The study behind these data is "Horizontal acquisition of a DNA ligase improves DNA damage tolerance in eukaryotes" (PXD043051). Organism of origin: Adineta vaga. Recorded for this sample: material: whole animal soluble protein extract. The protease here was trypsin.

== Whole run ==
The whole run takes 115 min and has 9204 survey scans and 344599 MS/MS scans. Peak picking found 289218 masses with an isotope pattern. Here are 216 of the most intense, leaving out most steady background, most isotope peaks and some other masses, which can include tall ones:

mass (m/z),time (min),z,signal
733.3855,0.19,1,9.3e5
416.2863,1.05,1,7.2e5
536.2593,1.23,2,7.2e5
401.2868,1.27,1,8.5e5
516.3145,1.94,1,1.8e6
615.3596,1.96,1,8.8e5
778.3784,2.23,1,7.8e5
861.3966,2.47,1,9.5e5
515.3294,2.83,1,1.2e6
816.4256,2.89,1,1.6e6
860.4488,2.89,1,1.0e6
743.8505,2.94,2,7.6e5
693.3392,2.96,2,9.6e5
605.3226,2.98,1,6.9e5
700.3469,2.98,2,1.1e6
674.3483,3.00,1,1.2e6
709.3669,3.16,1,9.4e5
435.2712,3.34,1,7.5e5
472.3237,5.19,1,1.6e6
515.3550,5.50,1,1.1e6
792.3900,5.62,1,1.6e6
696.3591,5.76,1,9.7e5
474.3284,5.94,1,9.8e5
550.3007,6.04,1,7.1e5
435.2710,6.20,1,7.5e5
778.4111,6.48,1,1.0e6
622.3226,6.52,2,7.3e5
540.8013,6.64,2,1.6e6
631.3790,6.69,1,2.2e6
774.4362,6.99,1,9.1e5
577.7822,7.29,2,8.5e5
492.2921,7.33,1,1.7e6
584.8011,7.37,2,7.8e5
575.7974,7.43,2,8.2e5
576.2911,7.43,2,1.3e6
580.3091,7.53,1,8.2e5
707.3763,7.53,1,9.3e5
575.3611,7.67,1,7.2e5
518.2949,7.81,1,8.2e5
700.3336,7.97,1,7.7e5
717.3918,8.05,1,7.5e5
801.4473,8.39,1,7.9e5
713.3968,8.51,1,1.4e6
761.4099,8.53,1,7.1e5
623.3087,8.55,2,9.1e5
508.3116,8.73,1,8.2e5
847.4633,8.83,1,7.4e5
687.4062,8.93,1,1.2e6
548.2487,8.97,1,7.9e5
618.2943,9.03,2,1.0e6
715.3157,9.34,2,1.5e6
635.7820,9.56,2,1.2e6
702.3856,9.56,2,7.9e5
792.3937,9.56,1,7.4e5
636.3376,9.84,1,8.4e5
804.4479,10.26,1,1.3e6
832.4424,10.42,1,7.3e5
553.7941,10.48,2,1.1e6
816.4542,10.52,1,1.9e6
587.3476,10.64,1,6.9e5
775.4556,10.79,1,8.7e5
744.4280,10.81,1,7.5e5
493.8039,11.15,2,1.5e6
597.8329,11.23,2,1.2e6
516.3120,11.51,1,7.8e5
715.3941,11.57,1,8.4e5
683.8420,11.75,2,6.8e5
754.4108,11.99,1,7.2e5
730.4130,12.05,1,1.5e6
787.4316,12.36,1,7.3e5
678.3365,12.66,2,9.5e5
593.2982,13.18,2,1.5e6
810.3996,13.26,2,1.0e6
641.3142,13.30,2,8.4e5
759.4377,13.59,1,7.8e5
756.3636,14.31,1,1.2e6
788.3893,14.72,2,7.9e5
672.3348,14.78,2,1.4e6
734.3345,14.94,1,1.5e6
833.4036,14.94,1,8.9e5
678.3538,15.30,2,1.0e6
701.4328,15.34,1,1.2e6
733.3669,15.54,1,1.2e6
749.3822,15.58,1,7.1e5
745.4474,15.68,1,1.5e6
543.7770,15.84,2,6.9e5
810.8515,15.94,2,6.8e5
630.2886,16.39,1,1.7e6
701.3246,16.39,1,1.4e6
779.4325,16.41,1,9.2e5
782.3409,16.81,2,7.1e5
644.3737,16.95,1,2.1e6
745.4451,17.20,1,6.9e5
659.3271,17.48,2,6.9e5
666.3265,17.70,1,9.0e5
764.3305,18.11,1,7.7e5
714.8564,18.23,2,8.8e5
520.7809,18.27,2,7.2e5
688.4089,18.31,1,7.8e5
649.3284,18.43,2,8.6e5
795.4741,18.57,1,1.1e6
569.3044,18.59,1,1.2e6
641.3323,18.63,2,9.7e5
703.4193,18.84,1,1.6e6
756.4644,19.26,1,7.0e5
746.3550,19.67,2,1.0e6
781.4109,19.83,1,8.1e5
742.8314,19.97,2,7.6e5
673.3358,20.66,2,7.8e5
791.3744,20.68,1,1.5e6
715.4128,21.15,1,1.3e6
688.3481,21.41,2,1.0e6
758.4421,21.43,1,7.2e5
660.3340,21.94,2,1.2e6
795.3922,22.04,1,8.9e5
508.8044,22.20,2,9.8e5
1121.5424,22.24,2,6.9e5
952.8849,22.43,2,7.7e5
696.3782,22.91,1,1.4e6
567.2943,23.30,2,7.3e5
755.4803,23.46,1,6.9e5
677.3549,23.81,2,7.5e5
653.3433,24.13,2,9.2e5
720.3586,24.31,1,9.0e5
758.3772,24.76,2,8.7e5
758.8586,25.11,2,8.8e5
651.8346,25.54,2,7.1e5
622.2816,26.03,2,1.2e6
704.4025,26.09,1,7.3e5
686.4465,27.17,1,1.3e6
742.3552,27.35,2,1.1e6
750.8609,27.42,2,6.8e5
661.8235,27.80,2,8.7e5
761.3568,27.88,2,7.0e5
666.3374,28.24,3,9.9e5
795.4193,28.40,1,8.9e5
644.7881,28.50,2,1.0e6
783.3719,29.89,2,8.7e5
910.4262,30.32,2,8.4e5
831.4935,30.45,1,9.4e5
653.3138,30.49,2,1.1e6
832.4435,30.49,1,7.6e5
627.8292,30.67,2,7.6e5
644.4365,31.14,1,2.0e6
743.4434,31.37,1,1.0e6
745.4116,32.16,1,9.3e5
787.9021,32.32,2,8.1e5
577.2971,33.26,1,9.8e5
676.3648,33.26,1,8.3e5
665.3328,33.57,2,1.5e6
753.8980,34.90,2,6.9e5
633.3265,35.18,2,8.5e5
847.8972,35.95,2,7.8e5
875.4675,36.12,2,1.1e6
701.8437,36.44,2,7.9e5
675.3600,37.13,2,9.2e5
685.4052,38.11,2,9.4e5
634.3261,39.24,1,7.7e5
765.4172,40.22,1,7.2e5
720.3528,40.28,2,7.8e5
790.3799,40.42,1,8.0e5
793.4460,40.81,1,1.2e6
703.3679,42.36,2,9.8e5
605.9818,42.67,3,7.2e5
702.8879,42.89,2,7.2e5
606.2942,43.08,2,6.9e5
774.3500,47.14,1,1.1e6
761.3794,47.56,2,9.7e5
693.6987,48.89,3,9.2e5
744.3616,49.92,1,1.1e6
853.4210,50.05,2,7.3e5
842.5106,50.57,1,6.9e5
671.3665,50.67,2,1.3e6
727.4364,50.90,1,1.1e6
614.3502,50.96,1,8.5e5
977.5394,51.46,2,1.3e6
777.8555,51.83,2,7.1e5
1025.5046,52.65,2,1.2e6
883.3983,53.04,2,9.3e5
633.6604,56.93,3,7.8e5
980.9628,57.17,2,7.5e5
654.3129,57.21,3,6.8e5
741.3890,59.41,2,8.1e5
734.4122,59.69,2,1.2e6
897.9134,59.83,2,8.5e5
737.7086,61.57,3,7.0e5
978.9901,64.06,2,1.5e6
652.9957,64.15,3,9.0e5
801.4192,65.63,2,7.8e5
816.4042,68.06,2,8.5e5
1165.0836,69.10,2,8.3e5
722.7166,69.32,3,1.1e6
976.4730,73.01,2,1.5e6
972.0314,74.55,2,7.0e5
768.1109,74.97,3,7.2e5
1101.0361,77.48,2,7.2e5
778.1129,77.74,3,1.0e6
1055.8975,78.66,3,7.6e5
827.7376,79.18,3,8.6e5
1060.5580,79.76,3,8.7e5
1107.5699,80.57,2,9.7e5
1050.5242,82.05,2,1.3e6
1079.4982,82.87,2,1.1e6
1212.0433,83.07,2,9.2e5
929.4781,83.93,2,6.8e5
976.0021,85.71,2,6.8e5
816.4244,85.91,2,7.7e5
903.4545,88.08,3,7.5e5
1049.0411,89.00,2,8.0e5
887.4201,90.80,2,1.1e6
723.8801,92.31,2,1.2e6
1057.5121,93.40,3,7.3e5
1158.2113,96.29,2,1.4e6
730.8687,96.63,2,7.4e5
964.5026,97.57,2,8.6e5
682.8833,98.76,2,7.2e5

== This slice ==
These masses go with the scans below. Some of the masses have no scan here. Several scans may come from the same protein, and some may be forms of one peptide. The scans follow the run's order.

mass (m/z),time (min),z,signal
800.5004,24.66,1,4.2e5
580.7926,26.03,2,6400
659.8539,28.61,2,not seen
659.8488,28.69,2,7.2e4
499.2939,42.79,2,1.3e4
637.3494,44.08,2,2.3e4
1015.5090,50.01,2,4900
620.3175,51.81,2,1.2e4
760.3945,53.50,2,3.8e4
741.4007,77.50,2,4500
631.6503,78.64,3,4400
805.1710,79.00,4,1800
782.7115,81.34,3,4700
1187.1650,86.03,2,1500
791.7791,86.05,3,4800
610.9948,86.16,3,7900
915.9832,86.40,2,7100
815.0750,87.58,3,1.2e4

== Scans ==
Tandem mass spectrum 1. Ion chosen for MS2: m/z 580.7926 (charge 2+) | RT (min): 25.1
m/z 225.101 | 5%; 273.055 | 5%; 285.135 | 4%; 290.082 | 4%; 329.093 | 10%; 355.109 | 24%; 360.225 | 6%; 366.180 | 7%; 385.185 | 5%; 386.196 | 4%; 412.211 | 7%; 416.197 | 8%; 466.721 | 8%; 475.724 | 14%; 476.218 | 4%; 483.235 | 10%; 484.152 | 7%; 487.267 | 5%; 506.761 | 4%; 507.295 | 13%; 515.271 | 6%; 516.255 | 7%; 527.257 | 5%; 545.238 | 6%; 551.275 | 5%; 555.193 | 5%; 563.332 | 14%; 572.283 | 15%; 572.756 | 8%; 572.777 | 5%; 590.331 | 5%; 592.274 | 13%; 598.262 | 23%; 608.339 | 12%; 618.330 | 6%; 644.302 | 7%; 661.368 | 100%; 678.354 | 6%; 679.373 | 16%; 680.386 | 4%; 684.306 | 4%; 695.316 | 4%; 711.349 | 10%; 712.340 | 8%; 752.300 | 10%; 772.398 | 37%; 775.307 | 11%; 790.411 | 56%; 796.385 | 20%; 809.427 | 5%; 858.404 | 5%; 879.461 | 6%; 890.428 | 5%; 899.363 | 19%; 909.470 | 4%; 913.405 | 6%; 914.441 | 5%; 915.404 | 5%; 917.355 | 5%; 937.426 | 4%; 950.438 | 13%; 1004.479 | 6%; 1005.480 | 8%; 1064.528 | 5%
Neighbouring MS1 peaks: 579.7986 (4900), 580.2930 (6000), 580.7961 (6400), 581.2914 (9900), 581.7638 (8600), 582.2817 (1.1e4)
Possible peptides:
1) RNPDDIFQR: fairly high
From: Doublecortin domain-containing protein (EDS130_LOCUS4117, A0A813RRQ8, Adineta ricciae)
Explained peaks: 483.235 is b4 | 563.332 is y4 | 572.283 is parent-NH3++ | 598.262 is b5 | 678.354 is y5 | 711.349 is b6 | 858.404 is b7 | 890.428 is y7 | 1004.479 is y8 | 1005.480 is y8 isotope

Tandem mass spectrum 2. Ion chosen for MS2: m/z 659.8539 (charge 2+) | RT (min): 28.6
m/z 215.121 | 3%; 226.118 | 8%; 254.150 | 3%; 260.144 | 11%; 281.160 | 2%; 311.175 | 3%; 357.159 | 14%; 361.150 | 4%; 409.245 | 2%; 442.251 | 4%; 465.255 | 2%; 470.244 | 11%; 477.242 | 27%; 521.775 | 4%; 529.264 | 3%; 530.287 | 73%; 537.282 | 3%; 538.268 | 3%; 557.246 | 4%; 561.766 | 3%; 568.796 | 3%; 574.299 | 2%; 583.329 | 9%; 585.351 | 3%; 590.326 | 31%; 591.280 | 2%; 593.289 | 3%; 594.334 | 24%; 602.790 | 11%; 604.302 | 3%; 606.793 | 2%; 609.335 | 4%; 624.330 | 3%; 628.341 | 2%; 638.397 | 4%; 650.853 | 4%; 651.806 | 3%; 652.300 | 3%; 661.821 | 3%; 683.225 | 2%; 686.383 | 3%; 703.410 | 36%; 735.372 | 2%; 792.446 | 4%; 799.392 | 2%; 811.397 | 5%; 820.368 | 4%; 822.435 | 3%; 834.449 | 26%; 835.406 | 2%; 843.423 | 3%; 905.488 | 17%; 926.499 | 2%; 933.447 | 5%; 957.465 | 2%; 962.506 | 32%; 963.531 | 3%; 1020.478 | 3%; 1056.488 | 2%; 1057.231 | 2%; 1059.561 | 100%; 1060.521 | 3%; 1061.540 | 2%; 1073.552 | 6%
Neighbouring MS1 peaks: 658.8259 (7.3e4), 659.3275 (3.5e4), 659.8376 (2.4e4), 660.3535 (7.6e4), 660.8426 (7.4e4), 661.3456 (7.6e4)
Possible peptides:
1) MKPGAMLINTSR: high
From: D-lactate dehydrogenase (XAT740_LOCUS37921, A0A815QY84, Adineta ricciae)
Explained peaks: 226.118 is int. PGA | 260.144 is b2 | 357.159 is int. PGAM | 470.244 is b9-NH3++ | 477.242 is y4 | 521.775 is y10-NH3++ | 530.287 is y10++ | 583.329 is int. PGAMLI | 590.326 is y5 | 594.334 is y11++ | 650.853 is parent-H2O++ | 686.383 is y6-NH3 | 703.410 is y6 | 834.449 is y7 | 905.488 is y8 | 962.506 is y9 | 1059.561 is y10

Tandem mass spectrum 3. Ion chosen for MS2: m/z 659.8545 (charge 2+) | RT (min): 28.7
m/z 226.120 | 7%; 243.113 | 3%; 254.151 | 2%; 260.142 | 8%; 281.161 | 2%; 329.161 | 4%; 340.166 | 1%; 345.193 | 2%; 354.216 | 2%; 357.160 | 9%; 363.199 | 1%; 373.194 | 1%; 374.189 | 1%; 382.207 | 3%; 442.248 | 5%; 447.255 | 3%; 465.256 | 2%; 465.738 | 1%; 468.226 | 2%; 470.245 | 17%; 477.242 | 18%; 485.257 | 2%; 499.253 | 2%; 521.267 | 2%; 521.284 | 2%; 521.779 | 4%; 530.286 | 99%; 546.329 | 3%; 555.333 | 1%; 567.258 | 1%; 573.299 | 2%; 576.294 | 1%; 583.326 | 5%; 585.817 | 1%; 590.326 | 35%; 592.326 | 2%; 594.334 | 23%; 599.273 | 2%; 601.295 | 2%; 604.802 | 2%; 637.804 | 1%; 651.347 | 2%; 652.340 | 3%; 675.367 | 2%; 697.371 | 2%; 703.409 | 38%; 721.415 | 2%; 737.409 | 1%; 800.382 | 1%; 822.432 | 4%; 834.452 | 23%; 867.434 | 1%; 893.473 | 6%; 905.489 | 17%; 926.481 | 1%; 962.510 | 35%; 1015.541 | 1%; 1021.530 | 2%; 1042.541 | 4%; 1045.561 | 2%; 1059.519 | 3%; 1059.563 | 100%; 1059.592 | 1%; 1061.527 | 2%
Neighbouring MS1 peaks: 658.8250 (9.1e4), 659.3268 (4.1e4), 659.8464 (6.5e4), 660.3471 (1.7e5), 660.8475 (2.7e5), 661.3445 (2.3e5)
Same precursor as scan 2 and at about the same time. Recurring here: that scan's y5, y6, y7, y8, y9, y10, y10++ and y11++.
Possible peptides:
1) MKPGAMLINTSR: high
From: D-lactate dehydrogenase (XAT740_LOCUS37921, A0A815QY84, Adineta ricciae)
Explained peaks: 226.120 is int. PGA | 243.113 is b2-NH3 | 260.142 is b2 | 340.166 is b3-NH3 | 354.216 is int. KPGA | 357.160 is int. PGAM | 363.199 is y3 | 373.194 is int. GAML | 468.226 is b5-NH3 | 470.245 is b9-NH3++ | 477.242 is y4 | 485.257 is b5 | 521.284 is y10-H2O++ | 530.286 is y10++ | 573.299 is y5-NH3 | 583.326 is int. PGAMLI | 585.817 is y11-NH3++ | 590.326 is y5 | 594.334 is y11++ | 599.273 is b6-NH3 | 651.347 is parent-NH3++ | 703.409 is y6 | 834.452 is y7 | 905.489 is y8 | 962.510 is y9 | 1042.541 is y10-NH3 | 1059.563 is y10
Likely co-fragmented peptide: LGEQAFEVGKDK, charge 2, m/z 660.85; its peaks: 447.255 is y4 | 499.253 is b5 | 546.329 is y5 | 675.367 is y6 | 822.432 is y7 | 893.473 is y8 | 1021.530 is y9

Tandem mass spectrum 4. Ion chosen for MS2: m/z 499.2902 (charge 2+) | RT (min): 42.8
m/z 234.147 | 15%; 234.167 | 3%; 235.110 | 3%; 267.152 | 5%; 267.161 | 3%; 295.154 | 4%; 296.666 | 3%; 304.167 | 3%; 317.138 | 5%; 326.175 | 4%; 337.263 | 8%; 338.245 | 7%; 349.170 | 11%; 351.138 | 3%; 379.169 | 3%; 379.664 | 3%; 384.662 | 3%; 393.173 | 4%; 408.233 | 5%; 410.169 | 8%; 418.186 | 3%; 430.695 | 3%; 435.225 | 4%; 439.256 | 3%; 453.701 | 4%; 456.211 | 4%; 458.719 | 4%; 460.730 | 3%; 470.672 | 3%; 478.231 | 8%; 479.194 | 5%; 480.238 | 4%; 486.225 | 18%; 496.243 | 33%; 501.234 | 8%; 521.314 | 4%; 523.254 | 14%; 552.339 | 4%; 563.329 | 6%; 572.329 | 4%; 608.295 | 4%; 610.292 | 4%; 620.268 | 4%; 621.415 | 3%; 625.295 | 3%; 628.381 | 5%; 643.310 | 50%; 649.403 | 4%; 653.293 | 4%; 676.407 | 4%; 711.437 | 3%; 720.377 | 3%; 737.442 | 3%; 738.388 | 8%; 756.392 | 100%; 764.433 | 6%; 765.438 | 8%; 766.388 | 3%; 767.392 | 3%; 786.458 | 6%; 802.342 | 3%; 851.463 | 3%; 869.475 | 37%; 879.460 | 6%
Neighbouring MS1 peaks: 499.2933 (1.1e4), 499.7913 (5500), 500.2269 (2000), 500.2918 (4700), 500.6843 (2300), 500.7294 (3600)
Possible peptides:
1) KILFFDSK: high
From: D-lactate dehydrogenase (XAT740_LOCUS37921, A0A815QY84, Adineta ricciae)
Explained peaks: 234.147 is y2 | 337.263 is b3-H2O | 338.245 is b3-NH3 | 349.170 is y3 | 410.169 is int. FFD | 478.231 is y4-H2O | 496.243 is y4 | 521.314 is int. ILFF | 523.254 is int. LFFD | 621.415 is a5 | 625.295 is y5-H2O | 643.310 is y5 | 649.403 is b5 | 738.388 is y6-H2O | 756.392 is y6 | 764.433 is b6 | 851.463 is b7 | 869.475 is y7

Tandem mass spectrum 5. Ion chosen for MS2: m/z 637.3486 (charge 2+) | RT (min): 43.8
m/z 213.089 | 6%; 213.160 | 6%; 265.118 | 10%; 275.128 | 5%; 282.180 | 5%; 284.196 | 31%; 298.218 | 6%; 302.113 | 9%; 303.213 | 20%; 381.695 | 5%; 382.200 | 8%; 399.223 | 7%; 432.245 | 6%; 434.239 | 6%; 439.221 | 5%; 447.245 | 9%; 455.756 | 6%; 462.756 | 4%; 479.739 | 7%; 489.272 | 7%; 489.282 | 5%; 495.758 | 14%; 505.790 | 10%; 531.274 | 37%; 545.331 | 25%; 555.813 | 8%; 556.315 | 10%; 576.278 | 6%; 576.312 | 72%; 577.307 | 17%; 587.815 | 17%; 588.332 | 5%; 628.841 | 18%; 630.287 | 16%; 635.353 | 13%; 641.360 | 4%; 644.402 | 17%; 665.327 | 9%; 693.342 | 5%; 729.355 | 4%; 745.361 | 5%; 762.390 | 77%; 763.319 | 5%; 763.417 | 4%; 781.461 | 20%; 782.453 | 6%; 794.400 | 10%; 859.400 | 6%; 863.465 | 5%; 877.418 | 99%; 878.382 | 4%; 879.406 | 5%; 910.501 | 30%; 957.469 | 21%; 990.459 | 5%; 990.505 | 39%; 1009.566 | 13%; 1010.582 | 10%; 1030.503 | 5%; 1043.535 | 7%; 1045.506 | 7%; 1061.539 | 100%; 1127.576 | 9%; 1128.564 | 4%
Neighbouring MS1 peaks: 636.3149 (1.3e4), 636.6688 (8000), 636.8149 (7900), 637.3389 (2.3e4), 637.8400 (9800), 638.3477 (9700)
Possible peptides:
1) YTVEHVLDAVK: high
From: Haloacid dehalogenase-like hydrolase domain-containing 5 (BJG266_LOCUS31613, A0A819GLB8, Adineta steineri)
Explained peaks: 265.118 is b2 | 399.223 is int. VLDA | 432.245 is y4 | 447.245 is y8-NH3++ | 455.756 is y8++ | 545.331 is y5 | 555.813 is y10++ | 556.315 is y10++ isotope | 628.841 is parent-NH3++ | 630.287 is b5 | 644.402 is y6 | 729.355 is b6 | 781.461 is y7 | 910.501 is y8 | 957.469 is b8 | 1009.566 is y9 | 1127.576 is b10

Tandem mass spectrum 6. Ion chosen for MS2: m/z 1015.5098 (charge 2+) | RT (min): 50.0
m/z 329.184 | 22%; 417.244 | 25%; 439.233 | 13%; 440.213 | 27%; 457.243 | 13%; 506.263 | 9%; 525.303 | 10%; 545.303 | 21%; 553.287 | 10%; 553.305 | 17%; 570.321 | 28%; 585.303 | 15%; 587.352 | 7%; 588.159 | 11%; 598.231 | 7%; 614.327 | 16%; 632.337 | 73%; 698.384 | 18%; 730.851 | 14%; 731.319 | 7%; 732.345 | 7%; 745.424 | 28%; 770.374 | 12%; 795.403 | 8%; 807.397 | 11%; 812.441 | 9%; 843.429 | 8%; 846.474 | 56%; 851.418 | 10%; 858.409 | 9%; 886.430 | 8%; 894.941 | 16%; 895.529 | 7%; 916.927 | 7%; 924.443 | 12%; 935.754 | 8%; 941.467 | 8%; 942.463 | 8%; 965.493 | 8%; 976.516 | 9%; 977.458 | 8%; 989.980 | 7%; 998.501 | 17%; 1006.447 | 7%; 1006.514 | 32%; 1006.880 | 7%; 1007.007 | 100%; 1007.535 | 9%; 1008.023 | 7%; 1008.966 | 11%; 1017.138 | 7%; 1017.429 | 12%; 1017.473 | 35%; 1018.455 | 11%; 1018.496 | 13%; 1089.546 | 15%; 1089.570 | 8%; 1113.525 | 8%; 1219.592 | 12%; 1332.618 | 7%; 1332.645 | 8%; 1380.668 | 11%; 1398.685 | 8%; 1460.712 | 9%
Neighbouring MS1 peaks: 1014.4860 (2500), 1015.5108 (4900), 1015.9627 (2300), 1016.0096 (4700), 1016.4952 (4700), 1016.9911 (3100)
Possible peptides:
1) QISQLQNENETLSQELR: high
From: BZIP domain-containing protein (XAT740_LOCUS52263, A0A816DD34, Adineta ricciae)
Explained peaks: 329.184 is b3 | 417.244 is y3 | 439.233 is b4-H2O | 440.213 is b4-NH3 | 457.243 is b4 | 545.303 is y4 | 553.305 is b5-NH3 | 570.321 is b5 | 614.327 is y5-H2O | 632.337 is y5 | 698.384 is b6 | 730.851 is y12++ | 745.424 is y6 | 795.403 is b7-NH3 | 812.441 is b7 | 846.474 is y7 | 851.418 is y14++ | 886.430 is y15-NH3++ | 894.941 is y15++ | 924.443 is b8-NH3 | 941.467 is b8 | 942.463 is y16-H2O++ | 1006.514 is parent-H2O++ | 1007.007 is parent-NH3++ | 1089.546 is y9 | 1332.645 is y11 | 1380.668 is b12-H2O | 1398.685 is b12 | 1460.712 is y12

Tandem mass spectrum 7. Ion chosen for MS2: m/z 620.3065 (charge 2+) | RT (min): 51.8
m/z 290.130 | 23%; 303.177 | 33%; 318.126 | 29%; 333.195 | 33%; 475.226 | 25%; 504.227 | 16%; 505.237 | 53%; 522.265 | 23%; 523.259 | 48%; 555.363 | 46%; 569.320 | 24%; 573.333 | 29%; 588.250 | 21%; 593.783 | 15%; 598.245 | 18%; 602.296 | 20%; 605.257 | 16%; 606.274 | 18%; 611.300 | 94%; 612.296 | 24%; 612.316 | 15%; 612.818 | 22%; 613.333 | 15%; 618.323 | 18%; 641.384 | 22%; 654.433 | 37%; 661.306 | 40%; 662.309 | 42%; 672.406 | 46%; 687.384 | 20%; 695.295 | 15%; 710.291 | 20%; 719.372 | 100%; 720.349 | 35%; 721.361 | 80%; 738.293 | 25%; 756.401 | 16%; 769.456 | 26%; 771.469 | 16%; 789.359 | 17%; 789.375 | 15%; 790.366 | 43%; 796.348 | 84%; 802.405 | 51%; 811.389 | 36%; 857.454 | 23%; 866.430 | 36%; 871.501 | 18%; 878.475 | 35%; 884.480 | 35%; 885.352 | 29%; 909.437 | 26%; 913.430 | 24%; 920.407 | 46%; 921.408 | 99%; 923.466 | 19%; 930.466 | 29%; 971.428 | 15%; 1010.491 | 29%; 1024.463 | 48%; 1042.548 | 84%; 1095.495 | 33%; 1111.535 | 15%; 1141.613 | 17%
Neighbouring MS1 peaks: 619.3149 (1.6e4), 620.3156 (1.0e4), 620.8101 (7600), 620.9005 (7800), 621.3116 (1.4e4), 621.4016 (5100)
Possible peptides:
1) QTSGFTIGDWK: high
From: Doublecortin domain-containing protein (EDS130_LOCUS4117, A0A813RRQ8, Adineta ricciae)
Explained peaks: 333.195 is y2 | 505.237 is y4 | 605.257 is b6-NH3 | 611.300 is parent-H2O++ | 618.323 is y5 | 719.372 is y6 | 866.430 is y7 | 923.466 is y8 | 1010.491 is y9 | 1111.535 is y10
Likely co-fragmented peptide: MWMQWGDQR, charge 2, m/z 619.27; its peaks: 303.177 is y2 | 318.126 is b2 | 475.226 is y4 | 661.306 is y5 | 789.359 is y6 | 920.407 is y7

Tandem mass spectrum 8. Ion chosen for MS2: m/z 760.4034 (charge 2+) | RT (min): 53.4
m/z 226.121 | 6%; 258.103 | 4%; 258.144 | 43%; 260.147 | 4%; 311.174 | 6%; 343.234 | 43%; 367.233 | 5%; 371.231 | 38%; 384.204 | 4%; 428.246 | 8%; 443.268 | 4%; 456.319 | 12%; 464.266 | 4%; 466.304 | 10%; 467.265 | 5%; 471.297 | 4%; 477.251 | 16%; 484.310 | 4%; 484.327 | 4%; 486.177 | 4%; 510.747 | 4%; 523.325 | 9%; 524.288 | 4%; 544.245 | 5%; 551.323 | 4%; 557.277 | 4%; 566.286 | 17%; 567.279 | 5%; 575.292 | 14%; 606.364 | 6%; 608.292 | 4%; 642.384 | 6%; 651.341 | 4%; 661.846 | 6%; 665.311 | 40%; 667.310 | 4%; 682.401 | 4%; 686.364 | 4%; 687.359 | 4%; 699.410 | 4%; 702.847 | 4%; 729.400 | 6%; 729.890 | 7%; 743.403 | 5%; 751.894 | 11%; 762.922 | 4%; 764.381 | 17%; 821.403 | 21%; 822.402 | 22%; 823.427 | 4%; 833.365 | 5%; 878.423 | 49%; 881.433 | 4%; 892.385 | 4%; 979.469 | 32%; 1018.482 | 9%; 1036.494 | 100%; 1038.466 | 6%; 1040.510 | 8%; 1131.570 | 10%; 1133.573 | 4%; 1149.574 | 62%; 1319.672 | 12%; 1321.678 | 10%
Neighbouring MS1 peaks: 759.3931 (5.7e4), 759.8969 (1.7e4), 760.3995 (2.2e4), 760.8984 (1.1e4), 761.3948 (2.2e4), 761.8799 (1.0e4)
Possible peptides:
1) TVGIIGTGGVGMC(cam)AVK: high
From: D-lactate dehydrogenase (XAT740_LOCUS37921, A0A815QY84, Adineta ricciae)
Explained peaks: 258.144 is b3 | 343.234 is a4 | 371.231 is b4 | 456.319 is a5 | 466.304 is b5-H2O | 477.251 is y4 | 484.310 is b5 | 523.325 is b6-H2O | 566.286 is y12-H2O++ | 575.292 is y12++ | 608.292 is y5 | 642.384 is b7 | 651.341 is y14-H2O++ | 665.311 is y6 | 699.410 is b8 | 751.894 is parent-NH3++ | 764.381 is y7 | 821.403 is y8 | 822.402 is y8 isotope | 878.423 is y9 | 979.469 is y10 | 1018.482 is y11-H2O | 1036.494 is y11 | 1131.570 is y12-H2O | 1149.574 is y12 | 1319.672 is y14

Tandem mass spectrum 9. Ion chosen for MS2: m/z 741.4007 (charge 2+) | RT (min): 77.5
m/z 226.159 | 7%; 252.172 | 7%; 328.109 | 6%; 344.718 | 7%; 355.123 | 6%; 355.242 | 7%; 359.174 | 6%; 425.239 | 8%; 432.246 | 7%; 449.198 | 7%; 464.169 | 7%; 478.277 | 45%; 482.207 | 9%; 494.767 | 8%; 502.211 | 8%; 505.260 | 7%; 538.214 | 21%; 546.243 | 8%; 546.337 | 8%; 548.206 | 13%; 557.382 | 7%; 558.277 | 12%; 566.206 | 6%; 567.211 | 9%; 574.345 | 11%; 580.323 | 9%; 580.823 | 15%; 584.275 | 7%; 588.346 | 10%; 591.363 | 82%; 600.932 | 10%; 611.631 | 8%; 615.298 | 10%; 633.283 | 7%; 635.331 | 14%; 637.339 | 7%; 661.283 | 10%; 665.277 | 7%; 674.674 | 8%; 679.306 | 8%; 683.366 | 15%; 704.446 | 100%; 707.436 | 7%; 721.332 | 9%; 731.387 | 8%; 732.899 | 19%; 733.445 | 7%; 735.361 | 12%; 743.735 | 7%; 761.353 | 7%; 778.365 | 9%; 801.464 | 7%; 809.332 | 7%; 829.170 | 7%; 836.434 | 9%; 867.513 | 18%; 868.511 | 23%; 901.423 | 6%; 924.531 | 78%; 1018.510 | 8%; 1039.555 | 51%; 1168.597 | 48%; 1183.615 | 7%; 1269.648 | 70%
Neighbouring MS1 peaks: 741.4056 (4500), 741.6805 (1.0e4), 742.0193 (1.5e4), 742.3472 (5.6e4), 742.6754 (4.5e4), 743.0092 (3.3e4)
Possible peptides:
1) VLTEDGYILGVFR: high
From: Lipase (EDS130_LOCUS25703, A0A815KC76, Adineta ricciae)
Explained peaks: 425.239 is b4-H2O | 478.277 is y4 | 558.277 is b5 | 591.363 is y5 | 615.298 is b6 | 635.331 is y11++ | 704.446 is y6 | 732.899 is parent-NH3++ | 778.365 is b7 | 867.513 is y7 | 924.531 is y8 | 1039.555 is y9 | 1168.597 is y10 | 1269.648 is y11

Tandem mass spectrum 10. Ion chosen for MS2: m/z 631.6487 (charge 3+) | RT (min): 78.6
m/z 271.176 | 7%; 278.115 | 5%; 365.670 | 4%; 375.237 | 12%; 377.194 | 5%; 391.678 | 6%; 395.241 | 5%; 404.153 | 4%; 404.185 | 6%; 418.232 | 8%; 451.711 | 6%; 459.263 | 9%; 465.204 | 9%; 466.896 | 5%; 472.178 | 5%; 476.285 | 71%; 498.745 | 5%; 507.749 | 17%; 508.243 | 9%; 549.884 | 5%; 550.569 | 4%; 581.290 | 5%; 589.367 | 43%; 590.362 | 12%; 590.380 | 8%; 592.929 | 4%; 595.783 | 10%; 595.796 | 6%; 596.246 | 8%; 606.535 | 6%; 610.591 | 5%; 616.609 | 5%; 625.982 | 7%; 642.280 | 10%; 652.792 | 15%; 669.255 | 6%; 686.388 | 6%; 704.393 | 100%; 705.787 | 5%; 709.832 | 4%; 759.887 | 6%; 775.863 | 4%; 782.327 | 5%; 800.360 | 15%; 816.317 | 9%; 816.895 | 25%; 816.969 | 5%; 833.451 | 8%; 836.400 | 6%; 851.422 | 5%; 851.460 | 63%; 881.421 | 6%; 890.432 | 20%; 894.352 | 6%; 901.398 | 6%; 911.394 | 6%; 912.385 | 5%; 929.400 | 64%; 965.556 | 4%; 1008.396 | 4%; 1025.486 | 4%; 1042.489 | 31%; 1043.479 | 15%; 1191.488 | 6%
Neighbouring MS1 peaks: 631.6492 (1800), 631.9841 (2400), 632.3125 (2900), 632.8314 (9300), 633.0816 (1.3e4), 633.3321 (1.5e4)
Possible peptides:
1) LFDEHGTELFDLTSIR: high
From: Doublecortin domain-containing protein (EDS130_LOCUS4117, A0A813RRQ8, Adineta ricciae)
Explained peaks: 271.176 is y2-NH3 | 375.237 is y3 | 391.678 is b7-H2O++ | 465.204 is b8++ | 476.285 is y4 | 589.367 is y5 | 625.982 is parent-NH3+++ | 642.280 is b5 | 652.792 is b11++ | 686.388 is y6-H2O | 704.393 is y6 | 800.360 is b7 | 816.895 is y14++ | 833.451 is y7-H2O | 851.460 is y7 | 881.421 is y15-H2O++ | 890.432 is y15++ | 911.394 is b8-H2O | 929.400 is b8 | 1042.489 is b9

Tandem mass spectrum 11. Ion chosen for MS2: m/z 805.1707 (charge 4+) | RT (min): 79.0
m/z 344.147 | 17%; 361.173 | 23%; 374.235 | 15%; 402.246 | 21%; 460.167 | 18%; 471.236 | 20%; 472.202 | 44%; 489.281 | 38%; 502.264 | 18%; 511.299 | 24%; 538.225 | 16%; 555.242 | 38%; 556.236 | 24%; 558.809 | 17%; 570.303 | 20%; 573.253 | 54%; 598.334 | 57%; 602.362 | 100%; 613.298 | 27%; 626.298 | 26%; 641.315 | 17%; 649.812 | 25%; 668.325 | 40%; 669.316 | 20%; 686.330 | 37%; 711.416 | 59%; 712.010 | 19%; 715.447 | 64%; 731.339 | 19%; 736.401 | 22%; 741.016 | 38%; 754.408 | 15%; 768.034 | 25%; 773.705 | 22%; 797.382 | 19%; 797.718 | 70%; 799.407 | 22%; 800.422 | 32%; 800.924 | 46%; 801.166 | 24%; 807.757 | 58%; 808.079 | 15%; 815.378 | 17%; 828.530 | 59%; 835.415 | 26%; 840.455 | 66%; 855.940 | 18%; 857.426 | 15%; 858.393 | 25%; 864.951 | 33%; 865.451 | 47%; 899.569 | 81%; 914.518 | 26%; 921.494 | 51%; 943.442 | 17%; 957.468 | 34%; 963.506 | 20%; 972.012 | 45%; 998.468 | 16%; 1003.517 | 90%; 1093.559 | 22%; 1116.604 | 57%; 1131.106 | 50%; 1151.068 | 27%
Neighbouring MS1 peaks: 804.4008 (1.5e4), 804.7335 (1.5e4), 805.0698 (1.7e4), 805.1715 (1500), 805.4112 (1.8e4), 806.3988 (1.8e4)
Possible peptides:
1) YGLHVC(triox)HVPSYSPHAVAEHSVALLLSLNR: very low
From: D-lactate dehydrogenase (XAT740_LOCUS37921, A0A815QY84, Adineta ricciae), if the peptide is right
Explained peaks: 402.246 is y3 | 471.236 is b4 | 489.281 is y4 | 570.303 is b5 | 602.362 is y5 | 715.447 is y6 | 754.408 is y21+++ | 828.530 is y7 | 899.569 is y8 | 1131.106 is y21++

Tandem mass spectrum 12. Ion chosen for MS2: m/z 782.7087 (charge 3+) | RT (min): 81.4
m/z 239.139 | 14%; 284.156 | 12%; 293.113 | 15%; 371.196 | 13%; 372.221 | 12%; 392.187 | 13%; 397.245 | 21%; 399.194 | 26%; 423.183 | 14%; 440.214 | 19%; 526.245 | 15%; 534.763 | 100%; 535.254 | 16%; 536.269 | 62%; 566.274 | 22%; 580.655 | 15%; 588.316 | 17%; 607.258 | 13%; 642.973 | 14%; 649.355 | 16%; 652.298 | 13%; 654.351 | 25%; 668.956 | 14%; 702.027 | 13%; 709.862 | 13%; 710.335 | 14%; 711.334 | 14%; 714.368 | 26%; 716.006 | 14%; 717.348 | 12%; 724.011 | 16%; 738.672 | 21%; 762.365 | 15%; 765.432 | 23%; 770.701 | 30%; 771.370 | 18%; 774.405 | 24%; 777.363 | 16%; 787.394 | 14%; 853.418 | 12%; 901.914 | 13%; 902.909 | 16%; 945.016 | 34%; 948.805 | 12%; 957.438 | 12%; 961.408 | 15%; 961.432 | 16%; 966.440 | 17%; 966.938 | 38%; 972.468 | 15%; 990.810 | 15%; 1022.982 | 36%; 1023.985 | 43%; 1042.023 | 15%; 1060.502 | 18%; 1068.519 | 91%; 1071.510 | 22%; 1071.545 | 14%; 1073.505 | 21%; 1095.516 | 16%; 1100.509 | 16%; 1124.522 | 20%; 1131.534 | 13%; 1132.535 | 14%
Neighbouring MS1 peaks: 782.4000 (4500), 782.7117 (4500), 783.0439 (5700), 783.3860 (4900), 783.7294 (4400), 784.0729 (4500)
Possible peptides:
1) VTTIEQLC(cam)DAFPNLDMVDHK: fairly high
From: Haloacid dehalogenase-like hydrolase domain-containing 5 (BJG266_LOCUS31613, A0A819GLB8, Adineta steineri)
Explained peaks: 371.196 is int. IEQ | 397.245 is b4-H2O | 440.214 is int. PNLD | 526.245 is y9-NH3++ | 534.763 is y9++ | 654.351 is b6-H2O | 716.006 is y18+++ | 901.914 is y15++ | 957.438 is y16-H2O++ | 966.440 is y16++ | 966.938 is y16++ isotope | 1022.982 is y17++ | 1060.502 is b9 | 1068.519 is y9 | 1073.505 is y18++ | 1100.509 is b19++ | 1131.534 is b10 | 1132.535 is b10 isotope

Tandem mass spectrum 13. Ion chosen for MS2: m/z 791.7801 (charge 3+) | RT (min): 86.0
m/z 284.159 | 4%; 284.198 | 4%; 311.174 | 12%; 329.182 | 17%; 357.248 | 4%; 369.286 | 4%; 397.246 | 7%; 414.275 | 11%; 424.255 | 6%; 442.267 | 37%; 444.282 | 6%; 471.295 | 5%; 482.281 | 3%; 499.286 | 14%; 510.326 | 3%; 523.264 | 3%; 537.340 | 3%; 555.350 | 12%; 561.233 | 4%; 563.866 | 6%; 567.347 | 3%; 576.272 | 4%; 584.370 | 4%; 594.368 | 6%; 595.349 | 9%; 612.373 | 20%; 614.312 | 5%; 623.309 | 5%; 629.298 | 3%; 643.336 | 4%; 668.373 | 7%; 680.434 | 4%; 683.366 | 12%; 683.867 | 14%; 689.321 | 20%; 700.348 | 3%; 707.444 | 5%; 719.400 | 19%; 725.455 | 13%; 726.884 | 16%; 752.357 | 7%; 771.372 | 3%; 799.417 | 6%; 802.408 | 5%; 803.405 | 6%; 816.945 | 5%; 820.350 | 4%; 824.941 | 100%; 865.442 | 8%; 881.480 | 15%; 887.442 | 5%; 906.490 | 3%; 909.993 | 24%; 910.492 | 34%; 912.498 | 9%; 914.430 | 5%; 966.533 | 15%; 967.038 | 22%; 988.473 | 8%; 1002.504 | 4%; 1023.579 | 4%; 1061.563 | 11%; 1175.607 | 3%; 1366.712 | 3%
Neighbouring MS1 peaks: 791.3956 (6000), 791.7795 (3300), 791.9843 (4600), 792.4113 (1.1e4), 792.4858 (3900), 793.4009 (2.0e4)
Possible peptides:
1) LSQILGIPVSPEQVIMSHSPLK: high
From: Haloacid dehalogenase-like hydrolase domain-containing 5 (BJG266_LOCUS31613, A0A819GLB8, Adineta steineri)
Explained peaks: 284.159 is int. PVS | 284.198 is int. ILG | 311.174 is b3-H2O | 329.182 is b3 | 357.248 is y3 | 397.246 is int. IPVS | 414.275 is a4 | 424.255 is b4-H2O | 442.267 is b4 | 444.282 is y4 | 537.340 is b5-H2O | 555.350 is b5 | 594.368 is b6-H2O | 595.349 is b6-NH3 | 612.373 is b6 | 668.373 is y6 | 683.366 is y12++ | 683.867 is y12++ isotope | 707.444 is b7-H2O | 725.455 is b7 | 726.884 is y13++ | 799.417 is y7 | 824.941 is y15++ | 881.480 is y16++ | 909.993 is y17++ | 910.492 is y17++ isotope | 912.498 is y8 | 966.533 is y18++ | 967.038 is y18++ isotope

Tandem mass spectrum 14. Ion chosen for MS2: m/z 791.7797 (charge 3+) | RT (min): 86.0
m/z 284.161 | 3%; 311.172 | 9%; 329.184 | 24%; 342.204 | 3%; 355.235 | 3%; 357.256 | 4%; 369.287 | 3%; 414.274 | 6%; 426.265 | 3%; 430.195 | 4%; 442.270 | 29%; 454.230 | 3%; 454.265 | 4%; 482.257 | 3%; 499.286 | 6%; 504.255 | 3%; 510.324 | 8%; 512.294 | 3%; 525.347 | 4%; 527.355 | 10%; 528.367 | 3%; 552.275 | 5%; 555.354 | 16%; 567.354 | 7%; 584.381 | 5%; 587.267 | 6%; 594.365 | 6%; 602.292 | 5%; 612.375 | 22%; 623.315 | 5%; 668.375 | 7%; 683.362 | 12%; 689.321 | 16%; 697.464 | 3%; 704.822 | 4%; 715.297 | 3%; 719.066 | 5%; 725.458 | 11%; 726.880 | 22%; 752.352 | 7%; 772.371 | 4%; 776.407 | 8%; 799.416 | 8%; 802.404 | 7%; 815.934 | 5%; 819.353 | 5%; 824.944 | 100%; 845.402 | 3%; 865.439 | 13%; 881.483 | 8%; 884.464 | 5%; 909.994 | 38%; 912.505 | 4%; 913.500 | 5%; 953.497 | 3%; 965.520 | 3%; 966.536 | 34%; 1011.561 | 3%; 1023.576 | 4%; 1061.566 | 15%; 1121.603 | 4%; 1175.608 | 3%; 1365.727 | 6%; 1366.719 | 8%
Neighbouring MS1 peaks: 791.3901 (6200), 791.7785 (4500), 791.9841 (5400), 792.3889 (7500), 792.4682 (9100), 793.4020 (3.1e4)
Same precursor as scan 13 and at about the same time. Recurring here: scan 13's y7, y8, y12++, y13++, y15++, y16++, y17++ and y18++.
Possible peptides:
1) LSQILGIPVSPEQVIMSHSPLK: high
From: Haloacid dehalogenase-like hydrolase domain-containing 5 (BJG266_LOCUS31613, A0A819GLB8, Adineta steineri)
Explained peaks: 284.161 is int. PVS | 311.172 is b3-H2O | 329.184 is b3 | 355.235 is int. QIL | 357.256 is y3 | 414.274 is a4 | 426.265 is y4-H2O | 442.270 is b4 | 454.230 is int. PEQV | 527.355 is a5 | 555.354 is b5 | 584.381 is a6 | 594.365 is b6-H2O | 612.375 is b6 | 668.375 is y6 | 683.362 is y12++ | 697.464 is a7 | 725.458 is b7 | 726.880 is y13++ | 776.407 is y14++ | 799.416 is y7 | 815.934 is y15-H2O++ | 824.944 is y15++ | 881.483 is y16++ | 909.994 is y17++ | 912.505 is y8 | 965.520 is b18++ | 966.536 is y18++ | 1011.561 is y9 | 1121.603 is y10-H2O | 1365.727 is y12 | 1366.719 is y12 isotope

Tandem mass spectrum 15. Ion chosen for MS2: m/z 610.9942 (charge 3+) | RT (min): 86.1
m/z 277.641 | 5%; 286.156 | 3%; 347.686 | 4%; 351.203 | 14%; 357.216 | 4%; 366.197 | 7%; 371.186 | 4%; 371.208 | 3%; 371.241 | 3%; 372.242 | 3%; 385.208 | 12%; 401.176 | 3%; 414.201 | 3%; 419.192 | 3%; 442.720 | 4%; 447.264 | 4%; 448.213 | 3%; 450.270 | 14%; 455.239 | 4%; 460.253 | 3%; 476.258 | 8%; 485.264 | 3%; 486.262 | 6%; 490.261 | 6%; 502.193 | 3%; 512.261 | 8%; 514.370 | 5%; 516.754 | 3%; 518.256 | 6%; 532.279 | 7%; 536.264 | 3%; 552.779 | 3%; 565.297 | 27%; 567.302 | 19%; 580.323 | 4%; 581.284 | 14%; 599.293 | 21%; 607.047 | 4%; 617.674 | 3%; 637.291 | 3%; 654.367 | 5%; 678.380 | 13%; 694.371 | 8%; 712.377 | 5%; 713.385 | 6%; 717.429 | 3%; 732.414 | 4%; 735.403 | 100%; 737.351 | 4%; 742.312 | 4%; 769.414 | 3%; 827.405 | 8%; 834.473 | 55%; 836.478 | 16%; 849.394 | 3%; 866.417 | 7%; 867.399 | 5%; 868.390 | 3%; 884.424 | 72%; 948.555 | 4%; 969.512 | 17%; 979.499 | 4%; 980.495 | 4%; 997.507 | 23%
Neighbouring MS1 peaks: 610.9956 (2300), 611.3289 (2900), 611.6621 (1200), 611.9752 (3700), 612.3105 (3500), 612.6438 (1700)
Possible peptides: no reliable match

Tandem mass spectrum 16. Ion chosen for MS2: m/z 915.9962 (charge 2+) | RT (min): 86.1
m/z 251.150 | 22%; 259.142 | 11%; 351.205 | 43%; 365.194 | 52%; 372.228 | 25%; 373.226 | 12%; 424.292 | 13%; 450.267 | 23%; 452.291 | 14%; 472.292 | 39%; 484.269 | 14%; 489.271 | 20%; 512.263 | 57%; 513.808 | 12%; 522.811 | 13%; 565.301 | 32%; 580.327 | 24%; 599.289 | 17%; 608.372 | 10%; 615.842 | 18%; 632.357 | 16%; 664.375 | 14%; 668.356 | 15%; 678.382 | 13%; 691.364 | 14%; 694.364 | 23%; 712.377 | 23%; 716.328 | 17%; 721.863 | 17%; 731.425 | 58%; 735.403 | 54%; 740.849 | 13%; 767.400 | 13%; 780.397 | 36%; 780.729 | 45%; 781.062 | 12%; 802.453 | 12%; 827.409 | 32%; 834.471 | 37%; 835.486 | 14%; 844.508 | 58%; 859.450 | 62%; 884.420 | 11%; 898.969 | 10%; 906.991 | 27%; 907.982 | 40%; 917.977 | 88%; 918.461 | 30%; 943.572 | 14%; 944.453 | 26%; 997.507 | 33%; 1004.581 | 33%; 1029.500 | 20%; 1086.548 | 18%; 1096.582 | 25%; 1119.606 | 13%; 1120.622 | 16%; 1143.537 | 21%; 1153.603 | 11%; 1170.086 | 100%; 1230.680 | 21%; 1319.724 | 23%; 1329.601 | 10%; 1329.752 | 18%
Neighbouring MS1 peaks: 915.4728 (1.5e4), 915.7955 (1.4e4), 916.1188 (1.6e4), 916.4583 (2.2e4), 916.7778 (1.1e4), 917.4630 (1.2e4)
Possible peptides: unassigned

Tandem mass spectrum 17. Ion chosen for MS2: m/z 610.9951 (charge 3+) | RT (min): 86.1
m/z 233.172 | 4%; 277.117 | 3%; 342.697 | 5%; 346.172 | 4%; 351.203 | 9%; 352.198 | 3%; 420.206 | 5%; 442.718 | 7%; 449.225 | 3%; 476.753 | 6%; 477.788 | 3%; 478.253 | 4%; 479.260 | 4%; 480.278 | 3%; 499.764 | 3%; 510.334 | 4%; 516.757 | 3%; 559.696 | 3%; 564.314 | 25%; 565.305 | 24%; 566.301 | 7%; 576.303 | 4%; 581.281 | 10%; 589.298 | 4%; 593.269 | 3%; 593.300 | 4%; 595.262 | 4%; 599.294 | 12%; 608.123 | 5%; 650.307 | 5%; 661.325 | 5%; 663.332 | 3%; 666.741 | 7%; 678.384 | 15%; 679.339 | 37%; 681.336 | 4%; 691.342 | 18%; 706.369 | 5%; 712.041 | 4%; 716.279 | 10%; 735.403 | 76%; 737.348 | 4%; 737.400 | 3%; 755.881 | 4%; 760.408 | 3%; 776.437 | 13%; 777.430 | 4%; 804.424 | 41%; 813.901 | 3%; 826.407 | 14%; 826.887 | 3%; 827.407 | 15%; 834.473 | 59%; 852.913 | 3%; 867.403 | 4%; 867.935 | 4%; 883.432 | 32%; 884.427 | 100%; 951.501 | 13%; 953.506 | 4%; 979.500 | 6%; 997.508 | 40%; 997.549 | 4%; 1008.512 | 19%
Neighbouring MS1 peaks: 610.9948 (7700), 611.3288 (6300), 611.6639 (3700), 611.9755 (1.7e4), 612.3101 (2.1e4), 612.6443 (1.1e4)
Possible peptides: unassigned

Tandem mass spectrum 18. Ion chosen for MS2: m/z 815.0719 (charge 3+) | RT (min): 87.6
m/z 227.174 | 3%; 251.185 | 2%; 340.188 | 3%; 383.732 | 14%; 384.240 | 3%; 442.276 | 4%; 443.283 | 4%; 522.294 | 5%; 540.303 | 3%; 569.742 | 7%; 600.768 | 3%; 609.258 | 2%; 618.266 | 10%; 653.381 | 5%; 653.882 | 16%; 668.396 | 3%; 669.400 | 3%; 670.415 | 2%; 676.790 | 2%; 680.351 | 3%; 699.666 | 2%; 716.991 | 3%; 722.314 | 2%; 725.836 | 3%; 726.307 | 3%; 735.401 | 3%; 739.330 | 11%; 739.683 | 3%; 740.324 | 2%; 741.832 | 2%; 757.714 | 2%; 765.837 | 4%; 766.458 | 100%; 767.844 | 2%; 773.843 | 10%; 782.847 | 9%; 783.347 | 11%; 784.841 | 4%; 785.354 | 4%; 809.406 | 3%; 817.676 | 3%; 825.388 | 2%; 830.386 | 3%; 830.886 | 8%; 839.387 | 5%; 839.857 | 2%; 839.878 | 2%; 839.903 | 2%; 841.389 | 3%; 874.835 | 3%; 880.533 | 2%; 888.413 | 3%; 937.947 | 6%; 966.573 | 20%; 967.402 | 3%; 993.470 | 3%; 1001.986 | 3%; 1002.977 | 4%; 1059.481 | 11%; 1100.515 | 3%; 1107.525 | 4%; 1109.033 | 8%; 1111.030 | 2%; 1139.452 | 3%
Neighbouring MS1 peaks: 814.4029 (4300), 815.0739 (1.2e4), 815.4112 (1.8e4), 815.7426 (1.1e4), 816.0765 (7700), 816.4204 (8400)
Possible peptides: unidentified

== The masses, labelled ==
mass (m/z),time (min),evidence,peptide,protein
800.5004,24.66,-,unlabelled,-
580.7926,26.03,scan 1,RNPDDIFQR,Doublecortin domain-containing protein (A0A813RRQ8)
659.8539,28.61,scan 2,MKPGAMLINTSR,D-lactate dehydrogenase (A0A815QY84)
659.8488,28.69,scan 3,MKPGAMLINTSR,D-lactate dehydrogenase (A0A815QY84)
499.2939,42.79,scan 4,KILFFDSK,D-lactate dehydrogenase (A0A815QY84)
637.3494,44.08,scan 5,YTVEHVLDAVK,Haloacid dehalogenase-like hydrolase domain-containing 5 (A0A819GLB8)
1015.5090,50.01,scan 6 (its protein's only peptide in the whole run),QISQLQNENETLSQELR,BZIP domain-containing protein (A0A816DD34) (rests on one peptide)
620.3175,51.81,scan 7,QTSGFTIGDWK,Doublecortin domain-containing protein (A0A813RRQ8)
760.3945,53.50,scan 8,TVGIIGTGGVGMC(cam)AVK,D-lactate dehydrogenase (A0A815QY84)
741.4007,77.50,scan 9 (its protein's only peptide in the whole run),VLTEDGYILGVFR,Lipase (A0A815KC76) (rests on one peptide)
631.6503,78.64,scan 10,LFDEHGTELFDLTSIR,Doublecortin domain-containing protein (A0A813RRQ8)
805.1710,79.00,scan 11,YGLHVC(triox)HVPSYSPHAVAEHSVALLLSLNR (only a guess),"D-lactate dehydrogenase (A0A815QY84), if the peptide is right"
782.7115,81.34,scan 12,VTTIEQLC(cam)DAFPNLDMVDHK,Haloacid dehalogenase-like hydrolase domain-containing 5 (A0A819GLB8)
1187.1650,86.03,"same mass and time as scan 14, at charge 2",LSQILGIPVSPEQVIMSHSPLK,Haloacid dehalogenase-like hydrolase domain-containing 5 (A0A819GLB8)
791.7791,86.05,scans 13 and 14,LSQILGIPVSPEQVIMSHSPLK,Haloacid dehalogenase-like hydrolase domain-containing 5 (A0A819GLB8)
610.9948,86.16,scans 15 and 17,unlabelled,-
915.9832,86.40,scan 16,unlabelled,-
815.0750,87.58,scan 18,unlabelled,-

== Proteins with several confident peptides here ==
- Scans 1, 7 and 10: 3 peptides of Doublecortin domain-containing protein (EDS130_LOCUS4117, A0A813RRQ8, Adineta ricciae). These scans cover residues 901-911, 1055-1070 and 1288-1296 of its 2054 residues.
- Scans 2, 3, 4 and 8: 3 peptides of D-lactate dehydrogenase (XAT740_LOCUS37921, A0A815QY84, Adineta ricciae). These scans cover residues 5-12, 155-170 and 233-244 of its 330 residues. Scan 11 may belong here too.
- Scans 5, 12, 13 and 14: 3 peptides of Haloacid dehalogenase-like hydrolase domain-containing 5 (BJG266_LOCUS31613, A0A819GLB8, Adineta steineri). These scans cover residues 95-116, 146-165 and 415-425 of its 434 residues.